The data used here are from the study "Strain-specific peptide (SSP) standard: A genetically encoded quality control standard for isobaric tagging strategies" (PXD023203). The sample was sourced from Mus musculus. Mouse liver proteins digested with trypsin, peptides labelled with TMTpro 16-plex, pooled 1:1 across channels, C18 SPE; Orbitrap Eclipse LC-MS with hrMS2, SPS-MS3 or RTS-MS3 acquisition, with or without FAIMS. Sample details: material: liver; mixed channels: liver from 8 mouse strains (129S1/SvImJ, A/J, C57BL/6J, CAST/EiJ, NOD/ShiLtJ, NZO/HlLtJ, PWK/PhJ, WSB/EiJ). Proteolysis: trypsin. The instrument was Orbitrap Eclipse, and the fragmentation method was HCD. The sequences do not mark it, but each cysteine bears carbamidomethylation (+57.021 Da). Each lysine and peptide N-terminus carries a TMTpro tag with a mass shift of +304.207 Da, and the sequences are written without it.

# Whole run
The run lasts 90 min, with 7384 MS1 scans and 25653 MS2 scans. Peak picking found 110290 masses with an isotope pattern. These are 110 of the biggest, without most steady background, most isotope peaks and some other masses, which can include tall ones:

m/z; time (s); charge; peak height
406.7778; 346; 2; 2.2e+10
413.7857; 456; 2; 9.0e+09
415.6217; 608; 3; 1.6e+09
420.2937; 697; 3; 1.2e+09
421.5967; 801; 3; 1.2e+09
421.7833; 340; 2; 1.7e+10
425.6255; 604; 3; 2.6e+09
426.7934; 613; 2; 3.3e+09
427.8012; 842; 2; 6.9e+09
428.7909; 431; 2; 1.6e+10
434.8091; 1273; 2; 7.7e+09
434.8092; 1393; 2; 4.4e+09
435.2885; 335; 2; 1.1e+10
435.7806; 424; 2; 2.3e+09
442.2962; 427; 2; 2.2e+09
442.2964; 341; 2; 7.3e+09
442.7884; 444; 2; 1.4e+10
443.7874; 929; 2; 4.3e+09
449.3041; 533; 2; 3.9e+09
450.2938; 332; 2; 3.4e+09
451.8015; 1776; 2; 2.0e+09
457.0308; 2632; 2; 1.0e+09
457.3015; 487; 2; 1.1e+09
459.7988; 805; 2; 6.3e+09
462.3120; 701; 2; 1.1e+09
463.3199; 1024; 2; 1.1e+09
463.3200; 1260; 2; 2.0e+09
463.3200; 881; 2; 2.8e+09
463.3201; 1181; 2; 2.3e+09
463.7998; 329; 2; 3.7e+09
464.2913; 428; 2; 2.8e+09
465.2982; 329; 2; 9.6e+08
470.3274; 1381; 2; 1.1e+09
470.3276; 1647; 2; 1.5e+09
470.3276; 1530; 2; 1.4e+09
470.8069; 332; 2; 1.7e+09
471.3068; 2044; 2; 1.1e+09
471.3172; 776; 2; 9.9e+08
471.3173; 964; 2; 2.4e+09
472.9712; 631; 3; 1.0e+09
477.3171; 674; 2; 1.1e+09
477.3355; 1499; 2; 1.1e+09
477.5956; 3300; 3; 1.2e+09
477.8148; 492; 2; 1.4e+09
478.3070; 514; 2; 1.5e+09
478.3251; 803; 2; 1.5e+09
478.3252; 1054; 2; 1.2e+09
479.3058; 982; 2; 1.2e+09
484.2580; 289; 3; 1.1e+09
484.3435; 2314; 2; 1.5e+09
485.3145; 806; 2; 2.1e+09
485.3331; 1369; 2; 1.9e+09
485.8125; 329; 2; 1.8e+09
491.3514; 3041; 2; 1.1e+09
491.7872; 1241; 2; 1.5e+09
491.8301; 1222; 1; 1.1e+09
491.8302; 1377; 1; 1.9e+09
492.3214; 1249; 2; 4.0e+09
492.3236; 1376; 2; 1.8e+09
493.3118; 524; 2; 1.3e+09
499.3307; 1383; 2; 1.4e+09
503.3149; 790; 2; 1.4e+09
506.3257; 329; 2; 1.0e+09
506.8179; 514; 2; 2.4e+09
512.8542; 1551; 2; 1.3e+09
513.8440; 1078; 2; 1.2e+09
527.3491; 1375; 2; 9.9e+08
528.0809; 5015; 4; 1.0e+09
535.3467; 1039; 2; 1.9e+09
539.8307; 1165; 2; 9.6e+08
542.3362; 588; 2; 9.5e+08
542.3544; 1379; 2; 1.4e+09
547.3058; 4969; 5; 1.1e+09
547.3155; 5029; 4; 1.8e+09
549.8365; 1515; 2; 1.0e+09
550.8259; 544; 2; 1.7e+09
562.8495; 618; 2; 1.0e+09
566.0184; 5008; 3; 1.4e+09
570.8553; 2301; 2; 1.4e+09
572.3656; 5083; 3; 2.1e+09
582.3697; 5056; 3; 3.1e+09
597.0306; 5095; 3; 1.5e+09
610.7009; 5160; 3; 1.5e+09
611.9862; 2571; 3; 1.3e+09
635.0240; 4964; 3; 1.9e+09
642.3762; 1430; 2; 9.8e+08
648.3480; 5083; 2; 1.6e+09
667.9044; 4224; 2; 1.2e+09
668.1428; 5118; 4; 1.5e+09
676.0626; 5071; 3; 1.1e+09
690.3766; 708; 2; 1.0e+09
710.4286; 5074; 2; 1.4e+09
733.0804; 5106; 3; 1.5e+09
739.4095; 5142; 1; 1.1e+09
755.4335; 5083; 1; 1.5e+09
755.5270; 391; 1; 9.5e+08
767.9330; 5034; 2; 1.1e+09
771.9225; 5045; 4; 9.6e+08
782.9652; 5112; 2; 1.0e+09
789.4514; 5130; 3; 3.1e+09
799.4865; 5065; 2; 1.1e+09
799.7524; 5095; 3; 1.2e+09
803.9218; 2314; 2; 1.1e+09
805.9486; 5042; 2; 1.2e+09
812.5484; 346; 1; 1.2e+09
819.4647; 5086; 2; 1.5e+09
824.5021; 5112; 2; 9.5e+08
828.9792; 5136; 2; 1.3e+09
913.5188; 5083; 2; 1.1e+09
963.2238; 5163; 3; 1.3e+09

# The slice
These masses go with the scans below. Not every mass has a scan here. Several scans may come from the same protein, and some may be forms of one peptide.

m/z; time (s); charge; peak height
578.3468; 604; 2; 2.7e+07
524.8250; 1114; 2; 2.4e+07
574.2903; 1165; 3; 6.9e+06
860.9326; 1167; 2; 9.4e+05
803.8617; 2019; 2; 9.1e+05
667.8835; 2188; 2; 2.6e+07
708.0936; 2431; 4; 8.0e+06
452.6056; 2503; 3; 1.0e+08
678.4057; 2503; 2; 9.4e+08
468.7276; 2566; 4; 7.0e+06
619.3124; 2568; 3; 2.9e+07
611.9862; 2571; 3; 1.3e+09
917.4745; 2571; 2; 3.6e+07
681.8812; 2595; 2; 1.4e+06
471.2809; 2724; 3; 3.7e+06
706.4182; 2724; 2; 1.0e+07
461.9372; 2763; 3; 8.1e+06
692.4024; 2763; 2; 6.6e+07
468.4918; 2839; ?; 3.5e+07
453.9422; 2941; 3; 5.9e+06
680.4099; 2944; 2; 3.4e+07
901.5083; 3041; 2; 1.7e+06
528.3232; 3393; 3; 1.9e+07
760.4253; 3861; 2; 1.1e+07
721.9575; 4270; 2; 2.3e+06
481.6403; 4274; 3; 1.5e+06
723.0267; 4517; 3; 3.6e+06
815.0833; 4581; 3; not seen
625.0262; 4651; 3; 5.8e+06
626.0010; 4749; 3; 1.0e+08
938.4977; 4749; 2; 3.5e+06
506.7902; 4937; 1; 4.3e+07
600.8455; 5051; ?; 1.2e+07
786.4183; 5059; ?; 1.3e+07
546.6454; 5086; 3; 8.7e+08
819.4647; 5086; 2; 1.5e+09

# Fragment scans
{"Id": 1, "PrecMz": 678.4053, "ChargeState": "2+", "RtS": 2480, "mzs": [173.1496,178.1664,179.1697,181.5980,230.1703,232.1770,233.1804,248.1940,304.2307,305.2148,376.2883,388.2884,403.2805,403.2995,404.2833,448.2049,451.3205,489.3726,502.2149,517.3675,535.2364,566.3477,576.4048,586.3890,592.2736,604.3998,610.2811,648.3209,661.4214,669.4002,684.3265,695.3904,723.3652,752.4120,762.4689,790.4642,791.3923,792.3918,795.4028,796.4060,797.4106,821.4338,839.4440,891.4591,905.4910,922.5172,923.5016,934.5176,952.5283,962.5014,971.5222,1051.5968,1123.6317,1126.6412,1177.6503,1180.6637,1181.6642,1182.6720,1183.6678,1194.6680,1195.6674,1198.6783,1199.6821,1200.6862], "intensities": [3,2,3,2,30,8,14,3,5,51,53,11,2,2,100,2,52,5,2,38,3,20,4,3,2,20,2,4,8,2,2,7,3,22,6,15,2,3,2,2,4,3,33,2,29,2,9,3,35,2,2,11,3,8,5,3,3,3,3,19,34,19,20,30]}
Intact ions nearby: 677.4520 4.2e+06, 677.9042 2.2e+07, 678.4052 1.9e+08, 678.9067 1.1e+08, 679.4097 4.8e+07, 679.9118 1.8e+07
Fragment ions:
451.3205: y1
566.3477: y2
695.3904: y3
752.4120: y4
839.4440: y5
952.5283: y6
404.2833: b1
517.3675: b2
604.3998: b3
661.4214: b4
790.4642: b5
905.4910: b6
821.4338: y5-18
934.5176: y6-18
586.3890: b3-18
376.2883: a1
489.3726: a2
576.4048: a3
762.4689: a5
669.4002: precursor-18^2+
305.2148: intact tag
Suggested sequence: VLSGEDK
Estimated probability: 0.99
Other contenders: n/a
Protein: Hemoglobin subunit alpha (Hba, P01942) (or a close relative)

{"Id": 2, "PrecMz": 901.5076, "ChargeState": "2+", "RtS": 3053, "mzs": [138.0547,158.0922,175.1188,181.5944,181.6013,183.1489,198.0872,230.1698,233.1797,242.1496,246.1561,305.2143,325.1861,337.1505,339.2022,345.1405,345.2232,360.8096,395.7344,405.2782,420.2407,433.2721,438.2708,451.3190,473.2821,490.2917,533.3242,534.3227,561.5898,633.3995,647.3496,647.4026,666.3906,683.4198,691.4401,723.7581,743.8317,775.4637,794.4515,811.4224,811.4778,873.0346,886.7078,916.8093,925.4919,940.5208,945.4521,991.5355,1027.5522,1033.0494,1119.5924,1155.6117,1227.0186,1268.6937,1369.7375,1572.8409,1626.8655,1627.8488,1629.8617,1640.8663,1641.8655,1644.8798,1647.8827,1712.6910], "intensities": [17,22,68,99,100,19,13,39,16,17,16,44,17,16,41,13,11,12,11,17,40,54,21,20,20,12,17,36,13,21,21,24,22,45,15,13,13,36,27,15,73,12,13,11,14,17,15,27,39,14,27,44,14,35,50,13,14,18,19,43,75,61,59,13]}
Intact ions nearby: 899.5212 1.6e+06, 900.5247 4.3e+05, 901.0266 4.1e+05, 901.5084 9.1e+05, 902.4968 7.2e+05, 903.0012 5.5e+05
Fragment ions:
175.1188: y1
246.1561: y2
345.2232: y3
473.2821: y4
683.4198: y6
811.4778: y7
940.5208: y8
1027.5522: y9
1155.6117: y10
1268.6937: y11
1369.7375: y12
433.2721: b1
534.3227: b2
647.4026: b3
775.4637: b4
991.5355: b6
1119.5924: b7
158.0922: y1-17
666.3906: y6-17
794.4515: y7-17
405.2782: a1
339.2022: QPL internal
345.1405: QSE internal
438.2708: PLQV internal
305.2143: intact tag
Suggested sequence: QTLQSEQPLQVAR
Estimated probability: 0.99
Other contenders: n/a
Protein: 26S proteasome regulatory subunit 7 (Psmc2, P46471)

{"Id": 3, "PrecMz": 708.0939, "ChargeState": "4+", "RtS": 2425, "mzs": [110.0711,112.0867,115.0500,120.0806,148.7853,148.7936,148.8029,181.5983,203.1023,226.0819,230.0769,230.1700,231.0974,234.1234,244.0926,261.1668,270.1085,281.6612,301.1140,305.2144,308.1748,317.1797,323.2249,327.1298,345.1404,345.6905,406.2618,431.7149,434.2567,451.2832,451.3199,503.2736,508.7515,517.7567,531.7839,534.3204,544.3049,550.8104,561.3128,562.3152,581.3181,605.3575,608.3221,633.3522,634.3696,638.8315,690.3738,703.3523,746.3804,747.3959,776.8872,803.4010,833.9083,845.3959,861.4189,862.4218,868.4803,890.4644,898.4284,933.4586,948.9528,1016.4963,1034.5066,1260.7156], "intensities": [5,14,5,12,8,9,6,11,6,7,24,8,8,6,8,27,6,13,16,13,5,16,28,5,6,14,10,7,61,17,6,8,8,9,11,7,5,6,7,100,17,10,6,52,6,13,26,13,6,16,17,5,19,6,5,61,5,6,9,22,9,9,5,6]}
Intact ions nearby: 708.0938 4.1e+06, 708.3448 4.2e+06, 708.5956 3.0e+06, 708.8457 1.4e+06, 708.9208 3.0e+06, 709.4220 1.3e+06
Fragment ions: no assignments
Suggested sequence: unassigned

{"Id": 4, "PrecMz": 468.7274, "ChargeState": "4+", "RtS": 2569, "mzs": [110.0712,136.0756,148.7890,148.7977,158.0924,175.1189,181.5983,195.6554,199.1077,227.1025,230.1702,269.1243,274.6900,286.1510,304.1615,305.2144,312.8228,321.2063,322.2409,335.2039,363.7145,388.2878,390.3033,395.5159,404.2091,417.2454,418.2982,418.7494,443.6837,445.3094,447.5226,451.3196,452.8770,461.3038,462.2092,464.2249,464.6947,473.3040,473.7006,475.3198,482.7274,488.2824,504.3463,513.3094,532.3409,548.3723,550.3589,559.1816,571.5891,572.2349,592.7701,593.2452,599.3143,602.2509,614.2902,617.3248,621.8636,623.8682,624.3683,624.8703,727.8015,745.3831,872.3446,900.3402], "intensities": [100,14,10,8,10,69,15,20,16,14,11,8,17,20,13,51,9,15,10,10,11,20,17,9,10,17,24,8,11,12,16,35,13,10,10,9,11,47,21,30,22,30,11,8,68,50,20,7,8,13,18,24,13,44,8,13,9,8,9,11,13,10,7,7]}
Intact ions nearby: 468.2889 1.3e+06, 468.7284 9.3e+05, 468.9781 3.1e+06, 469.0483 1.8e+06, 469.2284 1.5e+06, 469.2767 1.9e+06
Fragment ions:
175.1189: y1
304.1615: y2
417.2454: y3
488.2824: y4
617.3248: y5
745.3831: y7
602.2509: y11^2+
447.5226: y12^3+
727.8015: y14^2+
418.2982: b1
475.3198: b2
532.3409: b3
335.2039: b4^2+
363.7145: b5^2+
482.7274: b7^2+
592.7701: b9^2+
158.0924: y1-17
286.1510: y2-18
599.3143: y5-18
593.2452: y11-18^2+
390.3033: a1
504.3463: a3
464.2249: precursor-18^4+
110.0712: immonium H
136.0756: immonium Y
305.2144: intact tag
Suggested sequence: IGGHGAEYGAEALER with a calcium ion in place of two protons (+37.947 Da) (unlocalised)
Estimated probability: 0.90
Other contenders: n/a
Protein: Hemoglobin subunit alpha (Hba, P01942) (or a close relative)

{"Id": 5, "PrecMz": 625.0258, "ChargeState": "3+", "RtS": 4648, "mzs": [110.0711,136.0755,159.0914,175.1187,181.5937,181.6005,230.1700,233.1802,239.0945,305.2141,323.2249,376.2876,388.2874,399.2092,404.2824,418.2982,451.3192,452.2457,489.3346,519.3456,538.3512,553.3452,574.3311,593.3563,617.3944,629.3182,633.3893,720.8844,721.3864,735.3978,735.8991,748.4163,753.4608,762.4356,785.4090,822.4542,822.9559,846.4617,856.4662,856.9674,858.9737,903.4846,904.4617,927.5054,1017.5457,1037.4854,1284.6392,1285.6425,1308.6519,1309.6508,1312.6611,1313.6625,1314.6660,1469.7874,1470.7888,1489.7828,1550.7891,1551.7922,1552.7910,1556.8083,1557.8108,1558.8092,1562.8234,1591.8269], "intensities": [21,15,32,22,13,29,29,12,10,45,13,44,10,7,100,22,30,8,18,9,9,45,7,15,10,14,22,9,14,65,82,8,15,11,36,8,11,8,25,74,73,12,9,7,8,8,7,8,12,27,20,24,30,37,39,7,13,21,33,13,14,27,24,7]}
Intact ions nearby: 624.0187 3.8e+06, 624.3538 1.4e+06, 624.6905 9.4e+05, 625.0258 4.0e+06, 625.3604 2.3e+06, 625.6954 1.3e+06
Fragment ions: no assignments
Suggested sequence: none found

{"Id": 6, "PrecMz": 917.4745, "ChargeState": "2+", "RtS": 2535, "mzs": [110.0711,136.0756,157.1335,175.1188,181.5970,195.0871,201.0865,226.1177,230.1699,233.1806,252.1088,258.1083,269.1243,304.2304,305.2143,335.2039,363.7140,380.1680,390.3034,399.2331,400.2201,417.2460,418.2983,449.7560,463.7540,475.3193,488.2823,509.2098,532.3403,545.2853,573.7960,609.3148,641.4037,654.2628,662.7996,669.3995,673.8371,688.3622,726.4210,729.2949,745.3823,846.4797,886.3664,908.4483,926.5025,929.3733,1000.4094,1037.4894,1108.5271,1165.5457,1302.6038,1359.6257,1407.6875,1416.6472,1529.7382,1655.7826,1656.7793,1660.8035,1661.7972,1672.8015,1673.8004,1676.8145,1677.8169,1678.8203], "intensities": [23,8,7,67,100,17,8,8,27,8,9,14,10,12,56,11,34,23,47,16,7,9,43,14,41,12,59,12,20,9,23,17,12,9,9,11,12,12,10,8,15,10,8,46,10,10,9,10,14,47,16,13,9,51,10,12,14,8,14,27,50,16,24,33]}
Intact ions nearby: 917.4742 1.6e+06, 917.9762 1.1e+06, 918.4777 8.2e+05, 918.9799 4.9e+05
Relative to scan 4, this peptide measures about 37.95 Da lighter. The peaks in common include that scan's b1, b2, b3, y1, y3, y4 and y7. Shifted by that mass, divided by the ion's charge: scan 4's b7^2+ to 463.7540, b9^2+ to 573.7960.
Fragment ions:
175.1188: y1
417.2460: y3
488.2823: y4
688.3622: y6
745.3823: y7
908.4483: y8
1037.4894: y9
1108.5271: y10
1165.5457: y11
1302.6038: y12
1359.6257: y13
1416.6472: y14
418.2983: b1
475.3193: b2
532.3403: b3
669.3995: b4
726.4210: b5
926.5025: b7
463.7540: b7^2+
545.2853: b8^2+
573.7960: b9^2+
609.3148: b10^2+
673.8371: b11^2+
399.2331: y3-18
400.2201: y3-17
390.3034: a1
641.4037: a4
195.0871: GH internal
201.0865: AE internal
252.1088: GGH internal
258.1083: GAE internal
110.0711: immonium H
136.0756: immonium Y
305.2143: intact tag
Suggested sequence: IGGHGAEYGAEALER
Estimated probability: 0.99
Other contenders: n/a
Protein: Hemoglobin subunit alpha (Hba, P01942) (or a close relative)

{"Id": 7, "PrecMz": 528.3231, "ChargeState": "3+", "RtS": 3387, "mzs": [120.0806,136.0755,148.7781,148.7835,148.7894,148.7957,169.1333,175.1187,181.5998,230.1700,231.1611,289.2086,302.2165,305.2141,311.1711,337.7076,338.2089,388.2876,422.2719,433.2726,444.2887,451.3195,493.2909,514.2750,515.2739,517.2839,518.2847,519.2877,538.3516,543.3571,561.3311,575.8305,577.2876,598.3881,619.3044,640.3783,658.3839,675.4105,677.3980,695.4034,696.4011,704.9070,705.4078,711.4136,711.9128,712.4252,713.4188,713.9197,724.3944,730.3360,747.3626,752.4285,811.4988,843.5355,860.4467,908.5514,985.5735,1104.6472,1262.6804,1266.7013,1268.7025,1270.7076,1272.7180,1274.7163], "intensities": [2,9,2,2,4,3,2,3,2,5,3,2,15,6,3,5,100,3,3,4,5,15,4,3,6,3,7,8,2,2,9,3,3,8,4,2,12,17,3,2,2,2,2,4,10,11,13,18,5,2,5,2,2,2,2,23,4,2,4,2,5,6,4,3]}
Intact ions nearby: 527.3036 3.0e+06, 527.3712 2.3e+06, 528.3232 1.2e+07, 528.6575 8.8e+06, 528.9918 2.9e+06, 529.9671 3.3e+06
Fragment ions:
451.3195: y1
598.3881: y2
712.4252: y3
811.4988: y4
908.5514: y5
231.1611: b1^2+
675.4105: b3
338.2089: b3^2+
985.5735: b6
493.2909: b6^2+
695.4034: y3-17
543.3571: b2-17
658.3839: b3-17
311.1711: PVN internal
120.0806: immonium F
305.2141: intact tag
Suggested sequence: RVDPVNFK
Estimated probability: 0.99
Other contenders: n/a
Protein: Hemoglobin subunit alpha (Hba, P01942) (or a close relative)

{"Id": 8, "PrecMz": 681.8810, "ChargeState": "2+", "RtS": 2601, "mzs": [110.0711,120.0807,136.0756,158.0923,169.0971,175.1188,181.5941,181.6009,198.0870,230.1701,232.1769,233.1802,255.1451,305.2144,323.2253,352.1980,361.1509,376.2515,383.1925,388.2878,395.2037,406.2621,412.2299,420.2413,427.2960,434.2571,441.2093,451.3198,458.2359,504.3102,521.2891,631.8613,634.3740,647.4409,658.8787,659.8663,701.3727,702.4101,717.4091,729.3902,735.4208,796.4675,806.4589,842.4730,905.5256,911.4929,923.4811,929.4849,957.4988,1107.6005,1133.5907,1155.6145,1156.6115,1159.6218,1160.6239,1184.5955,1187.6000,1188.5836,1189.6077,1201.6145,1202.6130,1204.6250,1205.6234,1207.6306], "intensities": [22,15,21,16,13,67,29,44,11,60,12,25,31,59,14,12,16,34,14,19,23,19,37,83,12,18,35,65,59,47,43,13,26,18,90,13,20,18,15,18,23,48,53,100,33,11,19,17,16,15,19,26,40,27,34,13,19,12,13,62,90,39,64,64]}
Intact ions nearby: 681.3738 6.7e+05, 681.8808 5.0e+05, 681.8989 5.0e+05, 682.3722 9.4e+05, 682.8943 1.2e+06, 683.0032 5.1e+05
Fragment ions:
175.1188: y1
458.2359: y4
729.3902: y7
842.4730: y8
957.4988: y9
406.2621: b1
521.2891: b2
634.3740: b3
735.4208: b4
806.4589: b5
905.5256: b6
158.0923: y1-17
441.2093: y4-17
717.4091: b4-18
383.1925: VPAS[Formyl] internal
305.2144: intact tag
Suggested sequence: TDLTAVPAS[Formyl]R
Estimated probability: 0.85
Other contenders: n/a
Protein: Isovaleryl-CoA dehydrogenase, mitochondrial (Ivd, Q9JHI5)

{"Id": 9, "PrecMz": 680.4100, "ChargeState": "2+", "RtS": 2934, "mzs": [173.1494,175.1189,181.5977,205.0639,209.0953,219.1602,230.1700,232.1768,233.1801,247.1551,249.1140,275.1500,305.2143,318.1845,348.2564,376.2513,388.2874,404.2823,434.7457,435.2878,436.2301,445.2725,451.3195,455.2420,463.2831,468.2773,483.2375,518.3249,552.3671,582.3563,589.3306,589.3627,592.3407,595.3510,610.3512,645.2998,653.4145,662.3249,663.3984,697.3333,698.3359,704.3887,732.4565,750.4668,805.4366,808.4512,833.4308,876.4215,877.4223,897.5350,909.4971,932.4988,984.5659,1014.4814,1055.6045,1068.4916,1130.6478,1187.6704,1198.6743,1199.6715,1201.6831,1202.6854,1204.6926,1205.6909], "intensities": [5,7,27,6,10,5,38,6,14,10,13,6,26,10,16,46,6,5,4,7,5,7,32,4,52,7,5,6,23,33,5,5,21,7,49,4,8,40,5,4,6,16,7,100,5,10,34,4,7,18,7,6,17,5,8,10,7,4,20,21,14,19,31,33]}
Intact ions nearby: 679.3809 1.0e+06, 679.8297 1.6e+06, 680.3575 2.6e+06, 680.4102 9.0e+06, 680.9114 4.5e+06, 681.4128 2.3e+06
Fragment ions:
451.3195: y1
552.3671: y2
653.4145: y3
750.4668: y4
897.5350: y5
984.5659: y6
376.2513: b1
463.2831: b2
610.3512: b3
808.4512: b5
909.4971: b6
732.4565: y4-18
445.2725: b2-18
592.3407: b3-18
348.2564: a1
435.2878: a2
582.3563: a3
305.2143: intact tag
Suggested sequence: ASFPTTK
Estimated probability: 0.99
Other contenders: n/a
Protein: Hemoglobin subunit alpha (Hba, P01942) (or a close relative)

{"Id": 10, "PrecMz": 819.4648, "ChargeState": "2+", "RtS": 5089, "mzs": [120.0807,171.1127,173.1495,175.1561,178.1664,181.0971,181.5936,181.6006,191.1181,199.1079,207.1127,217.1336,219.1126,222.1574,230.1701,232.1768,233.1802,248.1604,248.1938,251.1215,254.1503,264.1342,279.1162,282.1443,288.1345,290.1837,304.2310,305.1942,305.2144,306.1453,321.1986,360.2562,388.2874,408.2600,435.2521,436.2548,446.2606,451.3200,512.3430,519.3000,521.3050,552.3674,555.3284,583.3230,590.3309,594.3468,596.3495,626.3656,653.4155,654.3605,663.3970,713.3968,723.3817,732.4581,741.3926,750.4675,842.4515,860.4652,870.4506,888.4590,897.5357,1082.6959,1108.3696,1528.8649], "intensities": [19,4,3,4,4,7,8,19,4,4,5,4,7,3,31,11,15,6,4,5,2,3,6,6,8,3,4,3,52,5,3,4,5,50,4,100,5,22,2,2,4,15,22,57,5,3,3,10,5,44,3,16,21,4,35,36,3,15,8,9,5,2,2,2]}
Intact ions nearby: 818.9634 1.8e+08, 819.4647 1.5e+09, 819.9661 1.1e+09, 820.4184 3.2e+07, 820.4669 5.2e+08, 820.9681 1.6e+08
Compared with scan 9, this peptide measures about 278.11 Da heavier. The peaks in common include that scan's y1, y2, y3, y4 and y5. Shifted by that mass: scan 9's b1 to 654.3605 (b3 here), b2 to 741.3926 (b4 here), b3 to 888.4590 (b5 here).
Fragment ions:
451.3200: y1
552.3674: y2
653.4155: y3
750.4675: y4
897.5357: y5
436.2548: b1
583.3230: b2
654.3605: b3
741.3926: b4
888.4590: b5
732.4581: y4-18
519.3000: y7-18^2+
723.3817: b4-18
870.4506: b5-18
408.2600: a1
555.3284: a2
626.3656: a3
713.3968: a4
860.4652: a5
171.1127: PT-28 internal
181.0971: PT-18 internal
191.1181: FA-28 internal
199.1079: PT internal
219.1126: FA internal
288.1345: FAS-18 internal
306.1453: FAS internal
120.0807: immonium F
305.2144: intact tag
Suggested sequence: MFASFPTTK
Estimated probability: 0.99
Other contenders: n/a
Protein: Hemoglobin subunit alpha (Hba, P01942) (or a close relative)

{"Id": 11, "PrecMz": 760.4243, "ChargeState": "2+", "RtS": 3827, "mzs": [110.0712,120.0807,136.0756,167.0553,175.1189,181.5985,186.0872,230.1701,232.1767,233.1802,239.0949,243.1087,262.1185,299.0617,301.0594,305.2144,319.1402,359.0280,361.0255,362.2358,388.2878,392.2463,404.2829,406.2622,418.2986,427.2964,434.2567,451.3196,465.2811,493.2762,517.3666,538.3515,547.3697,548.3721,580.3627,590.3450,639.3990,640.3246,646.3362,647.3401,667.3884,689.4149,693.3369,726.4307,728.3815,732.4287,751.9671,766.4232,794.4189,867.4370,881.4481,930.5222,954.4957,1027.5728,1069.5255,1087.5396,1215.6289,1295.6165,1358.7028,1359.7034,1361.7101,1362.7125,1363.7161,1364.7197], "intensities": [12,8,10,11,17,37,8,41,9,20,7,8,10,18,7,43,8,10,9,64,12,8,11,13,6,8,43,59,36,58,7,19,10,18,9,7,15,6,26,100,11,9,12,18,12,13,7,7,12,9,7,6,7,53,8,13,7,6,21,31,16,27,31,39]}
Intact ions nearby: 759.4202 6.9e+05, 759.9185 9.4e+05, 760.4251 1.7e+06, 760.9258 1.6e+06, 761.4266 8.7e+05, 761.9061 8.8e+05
Fragment ions:
451.3196: y1
538.3515: y2
639.3990: y3
726.4307: y4
930.5222: y6
1027.5728: y7
362.2358: b1
493.2762: b2
794.4189: b5
881.4481: b6
1069.5255: b8
465.2811: a2
766.4232: a5
120.0807: immonium F
305.2144: intact tag
Suggested sequence: GMPGFSTSK
Estimated probability: 0.99
Other contenders: n/a
Protein: Isovaleryl-CoA dehydrogenase, mitochondrial (Ivd, Q9JHI5)

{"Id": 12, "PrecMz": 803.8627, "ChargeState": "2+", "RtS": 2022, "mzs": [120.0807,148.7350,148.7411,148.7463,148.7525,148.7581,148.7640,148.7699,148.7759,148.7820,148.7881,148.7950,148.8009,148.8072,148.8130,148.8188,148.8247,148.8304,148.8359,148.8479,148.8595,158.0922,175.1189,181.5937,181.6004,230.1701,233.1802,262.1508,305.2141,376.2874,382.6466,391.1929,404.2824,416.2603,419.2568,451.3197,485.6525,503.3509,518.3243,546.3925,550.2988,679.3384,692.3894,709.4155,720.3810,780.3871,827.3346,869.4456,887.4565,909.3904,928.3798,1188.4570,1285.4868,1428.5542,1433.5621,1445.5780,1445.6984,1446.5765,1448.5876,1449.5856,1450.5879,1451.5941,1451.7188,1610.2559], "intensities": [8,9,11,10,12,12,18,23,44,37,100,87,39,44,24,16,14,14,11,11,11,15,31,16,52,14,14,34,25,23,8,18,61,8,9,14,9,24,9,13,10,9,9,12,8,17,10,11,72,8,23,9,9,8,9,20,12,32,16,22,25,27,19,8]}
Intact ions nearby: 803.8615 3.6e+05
Fragment ions:
175.1189: y1
262.1508: y2
391.1929: y3
827.3346: y6
928.3798: y7
1188.4570: y9
419.2568: b1
550.2988: b2
679.3384: b3
780.3871: b4
158.0922: y1-17
120.0807: immonium F
305.2141: intact tag
Suggested sequence: NMETFCEESR
Estimated probability: 0.90
Other contenders: n/a
Protein: Leucine--tRNA ligase, cytoplasmic (Lars1, Q8BMJ2)

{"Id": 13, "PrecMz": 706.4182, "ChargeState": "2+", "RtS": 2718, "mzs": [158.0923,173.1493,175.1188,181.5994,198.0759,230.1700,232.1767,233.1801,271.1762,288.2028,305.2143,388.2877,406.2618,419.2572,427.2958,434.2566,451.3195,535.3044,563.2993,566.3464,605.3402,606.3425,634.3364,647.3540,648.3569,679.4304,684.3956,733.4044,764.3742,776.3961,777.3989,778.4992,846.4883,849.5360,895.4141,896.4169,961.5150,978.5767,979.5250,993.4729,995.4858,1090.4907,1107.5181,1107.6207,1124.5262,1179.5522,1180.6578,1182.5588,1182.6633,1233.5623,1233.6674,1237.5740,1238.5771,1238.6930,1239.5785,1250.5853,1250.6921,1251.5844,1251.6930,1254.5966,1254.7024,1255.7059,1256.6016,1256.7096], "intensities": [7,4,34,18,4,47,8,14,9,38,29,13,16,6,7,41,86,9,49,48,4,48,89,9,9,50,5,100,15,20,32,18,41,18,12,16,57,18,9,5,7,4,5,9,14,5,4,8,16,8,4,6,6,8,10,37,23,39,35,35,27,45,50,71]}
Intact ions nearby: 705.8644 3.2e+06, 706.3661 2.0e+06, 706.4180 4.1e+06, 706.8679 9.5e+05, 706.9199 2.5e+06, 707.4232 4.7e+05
Fragment ions:
451.3195: y1
566.3464: y2
679.4304: y3
778.4992: y4
849.5360: y5
978.5767: y6
434.2566: b1
563.2993: b2
634.3364: b3
733.4044: b4
846.4883: b5
961.5150: b6
406.2618: a1
535.3044: a2
606.3425: a3
305.2143: intact tag
Suggested sequence: EEAVIDK
Estimated probability: 0.98
Other contenders: n/a
Protein: All-trans-retinol 13,14-reductase (Retsat, Q64FW2) (or a close relative)
Another precursor seems to contribute: NTDEMVELR [z=2] - y1 175.1188, y2 288.2028, y5 647.3540, b4 764.3742, y6 776.3961, b5 895.4141

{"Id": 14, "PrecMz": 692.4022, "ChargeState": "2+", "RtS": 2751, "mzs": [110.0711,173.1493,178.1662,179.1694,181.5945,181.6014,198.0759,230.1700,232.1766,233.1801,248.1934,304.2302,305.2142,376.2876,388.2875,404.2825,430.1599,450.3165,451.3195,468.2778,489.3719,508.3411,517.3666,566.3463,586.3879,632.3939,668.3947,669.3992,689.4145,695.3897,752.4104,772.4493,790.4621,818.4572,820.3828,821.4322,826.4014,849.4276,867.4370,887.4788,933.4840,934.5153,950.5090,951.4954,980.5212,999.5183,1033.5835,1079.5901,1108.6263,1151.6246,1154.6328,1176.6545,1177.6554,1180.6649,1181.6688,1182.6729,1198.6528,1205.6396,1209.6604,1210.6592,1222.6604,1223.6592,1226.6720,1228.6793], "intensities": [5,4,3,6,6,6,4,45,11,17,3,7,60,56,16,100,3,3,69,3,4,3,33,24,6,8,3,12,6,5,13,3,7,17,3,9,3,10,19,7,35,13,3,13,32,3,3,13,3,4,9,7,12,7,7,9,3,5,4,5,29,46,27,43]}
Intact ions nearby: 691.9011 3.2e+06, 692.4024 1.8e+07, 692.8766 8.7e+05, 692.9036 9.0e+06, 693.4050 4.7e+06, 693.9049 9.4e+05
Compared with scan 1, this peptide measures about 27.99 Da heavier. Recurring here: scan 1's b1, b2, y1, y2, y3 and y4. Moved by the same mass: scan 1's b3 to 632.3939, b4 to 689.4145, b5 to 818.4572, b6 to 933.4840, y5 to 867.4370.
Fragment ions:
451.3195: y1
566.3463: y2
695.3897: y3
752.4104: y4
867.4370: y5
980.5212: y6
404.2825: b1
517.3666: b2
632.3939: b3
689.4145: b4
818.4572: b5
933.4840: b6
849.4276: y5-18
376.2876: a1
489.3719: a2
790.4621: a5
305.2142: intact tag
Suggested sequence: VLS[Formyl]GEDK
Estimated probability: 0.90
Other contenders: n/a
Protein: Hemoglobin subunit alpha (Hba, P01942) (or a close relative)

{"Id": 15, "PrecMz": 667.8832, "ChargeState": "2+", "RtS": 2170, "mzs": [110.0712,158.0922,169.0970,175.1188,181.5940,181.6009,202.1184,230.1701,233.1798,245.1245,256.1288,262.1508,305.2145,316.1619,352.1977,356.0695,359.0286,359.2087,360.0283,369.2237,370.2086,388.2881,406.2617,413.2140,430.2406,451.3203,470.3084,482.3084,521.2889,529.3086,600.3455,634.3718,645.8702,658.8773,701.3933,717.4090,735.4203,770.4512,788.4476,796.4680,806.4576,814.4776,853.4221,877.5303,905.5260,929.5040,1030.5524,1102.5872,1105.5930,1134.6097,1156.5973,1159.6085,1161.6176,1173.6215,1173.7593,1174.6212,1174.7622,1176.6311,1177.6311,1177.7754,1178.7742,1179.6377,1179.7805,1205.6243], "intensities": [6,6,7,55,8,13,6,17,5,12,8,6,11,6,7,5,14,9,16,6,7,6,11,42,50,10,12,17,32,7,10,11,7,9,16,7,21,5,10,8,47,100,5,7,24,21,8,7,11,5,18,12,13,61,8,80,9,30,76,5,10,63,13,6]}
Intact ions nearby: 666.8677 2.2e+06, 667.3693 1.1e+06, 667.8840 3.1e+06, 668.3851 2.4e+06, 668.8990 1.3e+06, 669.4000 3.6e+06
Against scan 8, this peptide measures about 28.00 Da lighter. The peaks in common include that scan's b1, b2, b3, b4, b5, b6 and y1. Moved by the same mass: that scan's y4 to 430.2406, y7 to 701.3933, y8 to 814.4776, y9 to 929.5040.
Fragment ions:
175.1188: y1
262.1508: y2
430.2406: y4
529.3086: y5
600.3455: y6
701.3933: y7
814.4776: y8
929.5040: y9
406.2617: b1
521.2889: b2
634.3718: b3
735.4203: b4
806.4576: b5
905.5260: b6
158.0922: y1-17
245.1245: y2-17
316.1619: y3-17
413.2140: y4-17
796.4680: y8-18
717.4090: b4-18
788.4476: b5-18
877.5303: a6
658.8773: precursor-18^2+
169.0970: PA internal
256.1288: PAS internal
305.2145: intact tag
Suggested sequence: TDLTAVPASR
Estimated probability: 0.99
Other contenders: n/a
Protein: Isovaleryl-CoA dehydrogenase, mitochondrial (Ivd, Q9JHI5)

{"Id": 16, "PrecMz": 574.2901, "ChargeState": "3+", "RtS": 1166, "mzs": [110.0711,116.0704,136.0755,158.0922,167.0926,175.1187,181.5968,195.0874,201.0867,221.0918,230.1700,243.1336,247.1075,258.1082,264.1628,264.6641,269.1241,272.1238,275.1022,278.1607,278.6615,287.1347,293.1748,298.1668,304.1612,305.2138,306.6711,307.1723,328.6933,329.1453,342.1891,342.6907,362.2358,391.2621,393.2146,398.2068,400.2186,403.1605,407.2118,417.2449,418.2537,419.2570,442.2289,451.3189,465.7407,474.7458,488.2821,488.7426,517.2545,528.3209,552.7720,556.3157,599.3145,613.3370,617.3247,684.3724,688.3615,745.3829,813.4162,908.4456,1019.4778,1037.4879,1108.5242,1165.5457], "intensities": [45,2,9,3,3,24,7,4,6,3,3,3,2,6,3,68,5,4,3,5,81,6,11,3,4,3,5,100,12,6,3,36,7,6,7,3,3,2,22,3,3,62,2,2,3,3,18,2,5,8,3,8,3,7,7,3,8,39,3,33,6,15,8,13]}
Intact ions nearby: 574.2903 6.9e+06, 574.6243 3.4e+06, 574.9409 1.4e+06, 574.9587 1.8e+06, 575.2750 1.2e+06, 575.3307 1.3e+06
Relative to scan 6, the neutral mass is about 113.09 Da lighter. Shared peaks include scan 6's y3, y4, y6, y7, y8, y9, y10 and y11. Moved by the same mass: scan 6's b2 to 362.2358 (b1 here), b3 to 419.2570 (b2 here), b4 to 556.3157 (b3 here), b5 to 613.3370 (b4 here), b7 to 813.4162 (b6 here).
Fragment ions:
175.1187: y1
304.1612: y2
417.2449: y3
488.2821: y4
617.3247: y5
688.3615: y6
745.3829: y7
908.4456: y8
1037.4879: y9
1108.5242: y10
1165.5457: y11
362.2358: b1
419.2570: b2
556.3157: b3
278.6615: b3^2+
613.3370: b4
307.1723: b4^2+
684.3724: b5
342.6907: b5^2+
813.4162: b6
407.2118: b6^2+
488.7426: b7^2+
517.2545: b8^2+
552.7720: b9^2+
158.0922: y1-17
287.1347: y2-17
400.2186: y3-17
599.3145: y5-18
1019.4778: y9-18
298.1668: b4-18^2+
398.2068: b6-18^2+
391.2621: a2
528.3209: a3
167.0926: GH-28 internal
195.0874: GH internal
201.0867: AE internal
221.0918: YG internal
243.1336: LE internal
258.1082: GAE internal
272.1238: AEA internal
329.1453: GAEA internal
110.0711: immonium H
136.0755: immonium Y
305.2138: intact tag
Suggested sequence: GGHGAEYGAEALER
Estimated probability: 0.99
Other contenders: n/a
Protein: Hemoglobin subunit alpha (Hba, P01942) (or a close relative)

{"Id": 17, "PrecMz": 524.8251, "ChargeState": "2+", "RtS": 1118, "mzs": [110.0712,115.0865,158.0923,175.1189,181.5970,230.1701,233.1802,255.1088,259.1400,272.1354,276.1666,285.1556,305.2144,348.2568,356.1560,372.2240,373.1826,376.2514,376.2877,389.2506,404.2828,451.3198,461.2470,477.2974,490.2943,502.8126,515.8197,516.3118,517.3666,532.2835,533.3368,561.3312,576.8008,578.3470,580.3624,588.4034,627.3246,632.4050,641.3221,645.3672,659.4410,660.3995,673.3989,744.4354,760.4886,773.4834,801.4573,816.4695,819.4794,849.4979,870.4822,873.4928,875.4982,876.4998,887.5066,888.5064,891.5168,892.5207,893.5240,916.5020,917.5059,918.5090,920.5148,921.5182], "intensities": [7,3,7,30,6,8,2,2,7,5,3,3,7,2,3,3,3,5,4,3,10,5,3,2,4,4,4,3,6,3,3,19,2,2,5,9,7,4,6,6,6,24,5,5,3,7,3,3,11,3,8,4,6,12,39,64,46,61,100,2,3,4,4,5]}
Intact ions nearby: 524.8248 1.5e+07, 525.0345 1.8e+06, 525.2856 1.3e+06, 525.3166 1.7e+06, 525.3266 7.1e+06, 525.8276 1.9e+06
Fragment ions:
175.1189: y1
276.1666: y2
389.2506: y3
673.3989: y7
376.2514: b1
490.2943: b3
561.3312: b4
660.3995: b5
773.4834: b6
158.0923: y1-17
259.1400: y2-17
372.2240: y3-17
348.2568: a1
533.3368: a4
632.4050: a5
515.8197: precursor-18^2+
516.3118: precursor-17^2+
305.2144: intact tag
Suggested sequence: AGGAVLTR
Estimated probability: 0.99
Other contenders: n/a
Protein: All-trans-retinol 13,14-reductase (Retsat, Q64FW2)

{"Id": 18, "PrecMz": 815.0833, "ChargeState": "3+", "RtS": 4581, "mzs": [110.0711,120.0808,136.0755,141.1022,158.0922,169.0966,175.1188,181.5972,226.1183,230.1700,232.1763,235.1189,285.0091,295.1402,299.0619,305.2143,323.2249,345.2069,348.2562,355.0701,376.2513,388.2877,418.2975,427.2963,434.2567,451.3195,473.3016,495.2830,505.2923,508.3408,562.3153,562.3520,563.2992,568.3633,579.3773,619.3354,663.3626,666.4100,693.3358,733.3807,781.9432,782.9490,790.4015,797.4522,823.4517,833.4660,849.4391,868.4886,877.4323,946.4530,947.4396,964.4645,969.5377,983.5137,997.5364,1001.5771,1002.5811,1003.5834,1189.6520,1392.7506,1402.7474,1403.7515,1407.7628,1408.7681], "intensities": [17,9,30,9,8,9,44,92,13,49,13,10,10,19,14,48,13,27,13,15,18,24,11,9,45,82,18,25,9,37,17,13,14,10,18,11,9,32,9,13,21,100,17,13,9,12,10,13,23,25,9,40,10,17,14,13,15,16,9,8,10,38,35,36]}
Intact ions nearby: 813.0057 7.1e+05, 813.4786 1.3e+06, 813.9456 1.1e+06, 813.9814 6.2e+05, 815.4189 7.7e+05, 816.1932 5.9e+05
Fragment ions:
451.3195: y1
579.3773: y2
666.4100: y3
797.4522: y4
868.4886: y5
983.5137: y6
434.2567: b1
505.2923: b2
619.3354: b3
733.3807: b4
790.4015: b5
877.4323: b6
964.4645: b7
562.3520: y2-17
946.4530: b7-18
947.4396: b7-17
849.4391: a6
226.1183: PAG internal
305.2143: intact tag
Suggested sequence: EANNGSSPAGSLADAMSQK
Estimated probability: 0.99
Other contenders: n/a
Protein: Signal transducer and activator of transcription 5B (Stat5b, P42232)

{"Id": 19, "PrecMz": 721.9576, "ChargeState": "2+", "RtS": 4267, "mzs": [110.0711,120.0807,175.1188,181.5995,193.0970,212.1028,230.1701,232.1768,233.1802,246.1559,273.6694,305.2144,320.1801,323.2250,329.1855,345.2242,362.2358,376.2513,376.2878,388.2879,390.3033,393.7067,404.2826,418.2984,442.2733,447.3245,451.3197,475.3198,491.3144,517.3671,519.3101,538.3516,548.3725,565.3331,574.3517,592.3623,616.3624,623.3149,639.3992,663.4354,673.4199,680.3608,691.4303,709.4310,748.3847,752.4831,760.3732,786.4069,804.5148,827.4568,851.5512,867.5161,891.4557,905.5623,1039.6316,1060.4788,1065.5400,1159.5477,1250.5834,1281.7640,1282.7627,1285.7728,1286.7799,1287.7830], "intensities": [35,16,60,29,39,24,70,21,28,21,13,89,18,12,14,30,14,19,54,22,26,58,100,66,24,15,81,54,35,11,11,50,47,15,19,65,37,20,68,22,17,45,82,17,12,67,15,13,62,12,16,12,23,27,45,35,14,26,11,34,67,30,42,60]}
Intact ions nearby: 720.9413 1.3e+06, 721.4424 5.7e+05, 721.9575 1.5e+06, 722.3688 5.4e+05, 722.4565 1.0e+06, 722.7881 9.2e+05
Fragment ions:
451.3197: y1
538.3516: y2
639.3992: y3
752.4831: y4
851.5512: y5
1039.6316: y7
404.2826: b1
491.3144: b2
592.3623: b3
691.4303: b4
804.5148: b5
905.5623: b6
574.3517: b3-18
673.4199: b4-18
376.2878: a1
663.4354: a4
305.2144: intact tag
Suggested sequence: VSTVLTSK
Estimated probability: 0.99
Other contenders: n/a
Protein: Hemoglobin subunit alpha (Hba, P01942) (or a close relative)

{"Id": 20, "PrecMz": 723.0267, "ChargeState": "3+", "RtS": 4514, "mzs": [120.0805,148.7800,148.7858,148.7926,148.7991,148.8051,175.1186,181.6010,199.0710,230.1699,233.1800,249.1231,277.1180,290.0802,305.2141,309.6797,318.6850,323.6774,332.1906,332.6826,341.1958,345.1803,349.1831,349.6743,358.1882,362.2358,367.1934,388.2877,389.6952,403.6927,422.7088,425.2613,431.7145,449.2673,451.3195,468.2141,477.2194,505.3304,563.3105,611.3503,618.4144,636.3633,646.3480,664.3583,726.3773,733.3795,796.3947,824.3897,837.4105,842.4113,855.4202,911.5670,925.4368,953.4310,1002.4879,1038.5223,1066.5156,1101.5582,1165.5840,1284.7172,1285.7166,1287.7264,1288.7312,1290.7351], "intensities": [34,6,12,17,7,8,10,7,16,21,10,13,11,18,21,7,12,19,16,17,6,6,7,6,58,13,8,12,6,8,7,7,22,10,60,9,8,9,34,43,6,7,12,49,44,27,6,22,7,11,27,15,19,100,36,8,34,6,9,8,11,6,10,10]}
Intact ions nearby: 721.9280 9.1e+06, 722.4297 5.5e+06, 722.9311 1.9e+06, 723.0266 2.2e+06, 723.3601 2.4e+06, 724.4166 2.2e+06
Fragment ions:
451.3195: y1
611.3503: y2
726.3773: y3
855.4202: y4
1002.4879: y5
1101.5582: y6
362.2358: b1
449.2673: b2
563.3105: b3
664.3583: b4
824.3897: b5
953.4310: b6
1066.5156: b7
1165.5840: b8
837.4105: y4-18
646.3480: b4-18
636.3633: a4
796.3947: a5
925.4368: a6
1038.5223: a7
249.1231: FE-28 internal
277.1180: FE internal
290.0802: CE internal
120.0805: immonium F
305.2141: intact tag
Suggested sequence: GSNTCELVFEDCK
Estimated probability: 0.99
Other contenders: n/a
Protein: Isovaleryl-CoA dehydrogenase, mitochondrial (Ivd, Q9JHI5)

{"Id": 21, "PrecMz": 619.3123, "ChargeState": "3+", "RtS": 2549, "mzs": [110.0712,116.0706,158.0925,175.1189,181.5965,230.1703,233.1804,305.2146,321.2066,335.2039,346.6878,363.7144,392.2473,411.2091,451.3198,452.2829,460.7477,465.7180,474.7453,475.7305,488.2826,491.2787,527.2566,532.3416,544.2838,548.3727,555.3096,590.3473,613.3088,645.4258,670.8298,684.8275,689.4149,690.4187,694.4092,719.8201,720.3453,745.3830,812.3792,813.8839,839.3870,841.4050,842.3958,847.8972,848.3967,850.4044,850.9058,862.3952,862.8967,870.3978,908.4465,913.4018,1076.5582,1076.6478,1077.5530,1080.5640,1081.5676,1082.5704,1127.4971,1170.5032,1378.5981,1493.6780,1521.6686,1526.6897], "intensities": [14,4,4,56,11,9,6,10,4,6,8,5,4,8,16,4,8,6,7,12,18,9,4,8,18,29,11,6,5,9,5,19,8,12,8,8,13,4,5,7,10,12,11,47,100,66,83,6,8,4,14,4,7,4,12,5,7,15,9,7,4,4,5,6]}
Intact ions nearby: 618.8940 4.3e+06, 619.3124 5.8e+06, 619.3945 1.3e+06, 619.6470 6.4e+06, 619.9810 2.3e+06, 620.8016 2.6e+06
Relative to scan 6, this peptide measures about 21.98 Da heavier. The peaks in common include scan 6's b3, y1, y4, y7 and y8. Shifted by that mass, divided by the ion's charge: scan 6's b7^2+ to 474.7453, b11^2+ to 684.8275.
Fragment ions:
175.1189: y1
488.2826: y4
745.3830: y7
908.4465: y8
719.8201: y14^2+
532.3416: b3
335.2039: b4^2+
363.7144: b5^2+
474.7453: b7^2+
684.8275: b11^2+
720.3453: b12^2+
841.4050: b14^2+
158.0925: y1-17
1170.5032: y11-17
613.3088: precursor-18^3+
110.0712: immonium H
305.2146: intact tag
Suggested sequence: IGGHGAEYGAEALER with a sodium ion in place of a proton (+21.982 Da) (unlocalised)
Estimated probability: 0.90
Other contenders: n/a
Protein: Hemoglobin subunit alpha (Hba, P01942) (or a close relative)

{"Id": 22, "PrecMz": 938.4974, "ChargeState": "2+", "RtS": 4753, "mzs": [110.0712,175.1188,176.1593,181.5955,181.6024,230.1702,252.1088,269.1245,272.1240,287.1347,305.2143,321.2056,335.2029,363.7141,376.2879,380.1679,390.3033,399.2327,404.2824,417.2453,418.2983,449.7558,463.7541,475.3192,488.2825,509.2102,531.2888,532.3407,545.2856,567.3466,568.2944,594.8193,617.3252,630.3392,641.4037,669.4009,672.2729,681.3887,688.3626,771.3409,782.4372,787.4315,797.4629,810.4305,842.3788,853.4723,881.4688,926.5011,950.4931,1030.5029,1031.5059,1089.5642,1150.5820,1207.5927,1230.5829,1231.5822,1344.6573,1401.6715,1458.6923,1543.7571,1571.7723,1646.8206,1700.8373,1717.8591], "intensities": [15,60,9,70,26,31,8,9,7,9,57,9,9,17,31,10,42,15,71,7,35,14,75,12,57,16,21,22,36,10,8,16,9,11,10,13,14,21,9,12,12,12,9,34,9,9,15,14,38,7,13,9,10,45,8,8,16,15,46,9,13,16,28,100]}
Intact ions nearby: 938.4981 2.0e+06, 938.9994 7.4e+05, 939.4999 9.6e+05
Fragment ions:
175.1188: y1
417.2453: y3
488.2825: y4
617.3252: y5
688.3626: y6
787.4315: y7
950.4931: y8
1150.5820: y10
1207.5927: y11
1344.6573: y12
1401.6715: y13
1458.6923: y14
418.2983: b1
475.3192: b2
532.3407: b3
669.4009: b4
797.4629: b6
926.5011: b7
463.7541: b7^2+
1089.5642: b8
545.2856: b8^2+
594.8193: b9^2+
630.3392: b10^2+
287.1347: y2-17
399.2327: y3-18
390.3033: a1
641.4037: a4
252.1088: GGH internal
272.1240: AEA internal
110.0712: immonium H
305.2143: intact tag
Suggested sequence: IGGHGAEYVAEALER
Estimated probability: 0.99
Other contenders: n/a
Protein: a variant or close relative of Hemoglobin subunit alpha (Hba, P01942)

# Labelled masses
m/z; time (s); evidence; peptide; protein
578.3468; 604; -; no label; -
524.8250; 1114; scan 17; AGGAVLTR; Retsat
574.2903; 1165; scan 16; GGHGAEYGAEALER; Hba (or a close relative)
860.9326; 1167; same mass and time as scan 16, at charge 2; GGHGAEYGAEALER; Hba (or a close relative)
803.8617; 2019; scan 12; NMETFCEESR; Lars1
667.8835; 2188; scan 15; TDLTAVPASR; Ivd
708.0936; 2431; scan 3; no label; -
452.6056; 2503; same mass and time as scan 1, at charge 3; VLSGEDK; Hba (or a close relative)
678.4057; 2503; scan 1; VLSGEDK; Hba (or a close relative)
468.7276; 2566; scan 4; IGGHGAEYGAEALER + a calcium ion in place of two protons (+37.947 Da) (site open); Hba (or a close relative)
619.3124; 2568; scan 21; IGGHGAEYGAEALER, carrying a sodium ion in place of a proton (+21.982 Da) at an undetermined site; Hba (or a close relative)
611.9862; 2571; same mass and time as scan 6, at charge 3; IGGHGAEYGAEALER; Hba (or a close relative)
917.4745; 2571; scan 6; IGGHGAEYGAEALER; Hba (or a close relative)
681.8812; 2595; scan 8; TDLTAVPAS[Formyl]R; Ivd
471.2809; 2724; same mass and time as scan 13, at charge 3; EEAVIDK; Retsat (or a close relative)
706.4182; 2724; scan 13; EEAVIDK; Retsat (or a close relative)
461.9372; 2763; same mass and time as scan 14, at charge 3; VLS[Formyl]GEDK; Hba (or a close relative)
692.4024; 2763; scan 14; VLS[Formyl]GEDK; Hba (or a close relative)
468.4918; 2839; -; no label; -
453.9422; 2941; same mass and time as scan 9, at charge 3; ASFPTTK; Hba (or a close relative)
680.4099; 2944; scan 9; ASFPTTK; Hba (or a close relative)
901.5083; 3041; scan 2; QTLQSEQPLQVAR; Psmc2
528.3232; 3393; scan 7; RVDPVNFK; Hba (or a close relative)
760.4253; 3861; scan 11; GMPGFSTSK; Ivd
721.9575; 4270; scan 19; VSTVLTSK; Hba (or a close relative)
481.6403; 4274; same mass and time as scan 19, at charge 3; VSTVLTSK; Hba (or a close relative)
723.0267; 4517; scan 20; GSNTCELVFEDCK; Ivd
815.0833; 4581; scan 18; EANNGSSPAGSLADAMSQK; Stat5b
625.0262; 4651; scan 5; no label; -
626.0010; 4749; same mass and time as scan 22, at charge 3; IGGHGAEYVAEALER; a variant or close relative of Hba
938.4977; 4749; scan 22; IGGHGAEYVAEALER; a variant or close relative of Hba
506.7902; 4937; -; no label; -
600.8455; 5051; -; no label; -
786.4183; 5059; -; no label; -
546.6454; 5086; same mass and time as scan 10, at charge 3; MFASFPTTK; Hba (or a close relative)
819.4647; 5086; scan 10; MFASFPTTK; Hba (or a close relative)

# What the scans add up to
- Scans 1, 4, 6, 7, 9, 10, 14, 16, 19, 21 and 22: 8 peptides of Hemoglobin subunit alpha (Hba, P01942) or of its close relatives.
- Scans 8, 11, 15 and 20: 3 peptides of Isovaleryl-CoA dehydrogenase, mitochondrial (Ivd, Q9JHI5). These scans cover residues 212-221, 231-239 and 248-260 of its 424 residues.
- Scans 13 and 17: 2 peptides of All-trans-retinol 13,14-reductase (Retsat, Q64FW2). These scans cover residues 186-192 and 309-316 of its 609 residues. 1 of the peptides could also come from a close relative.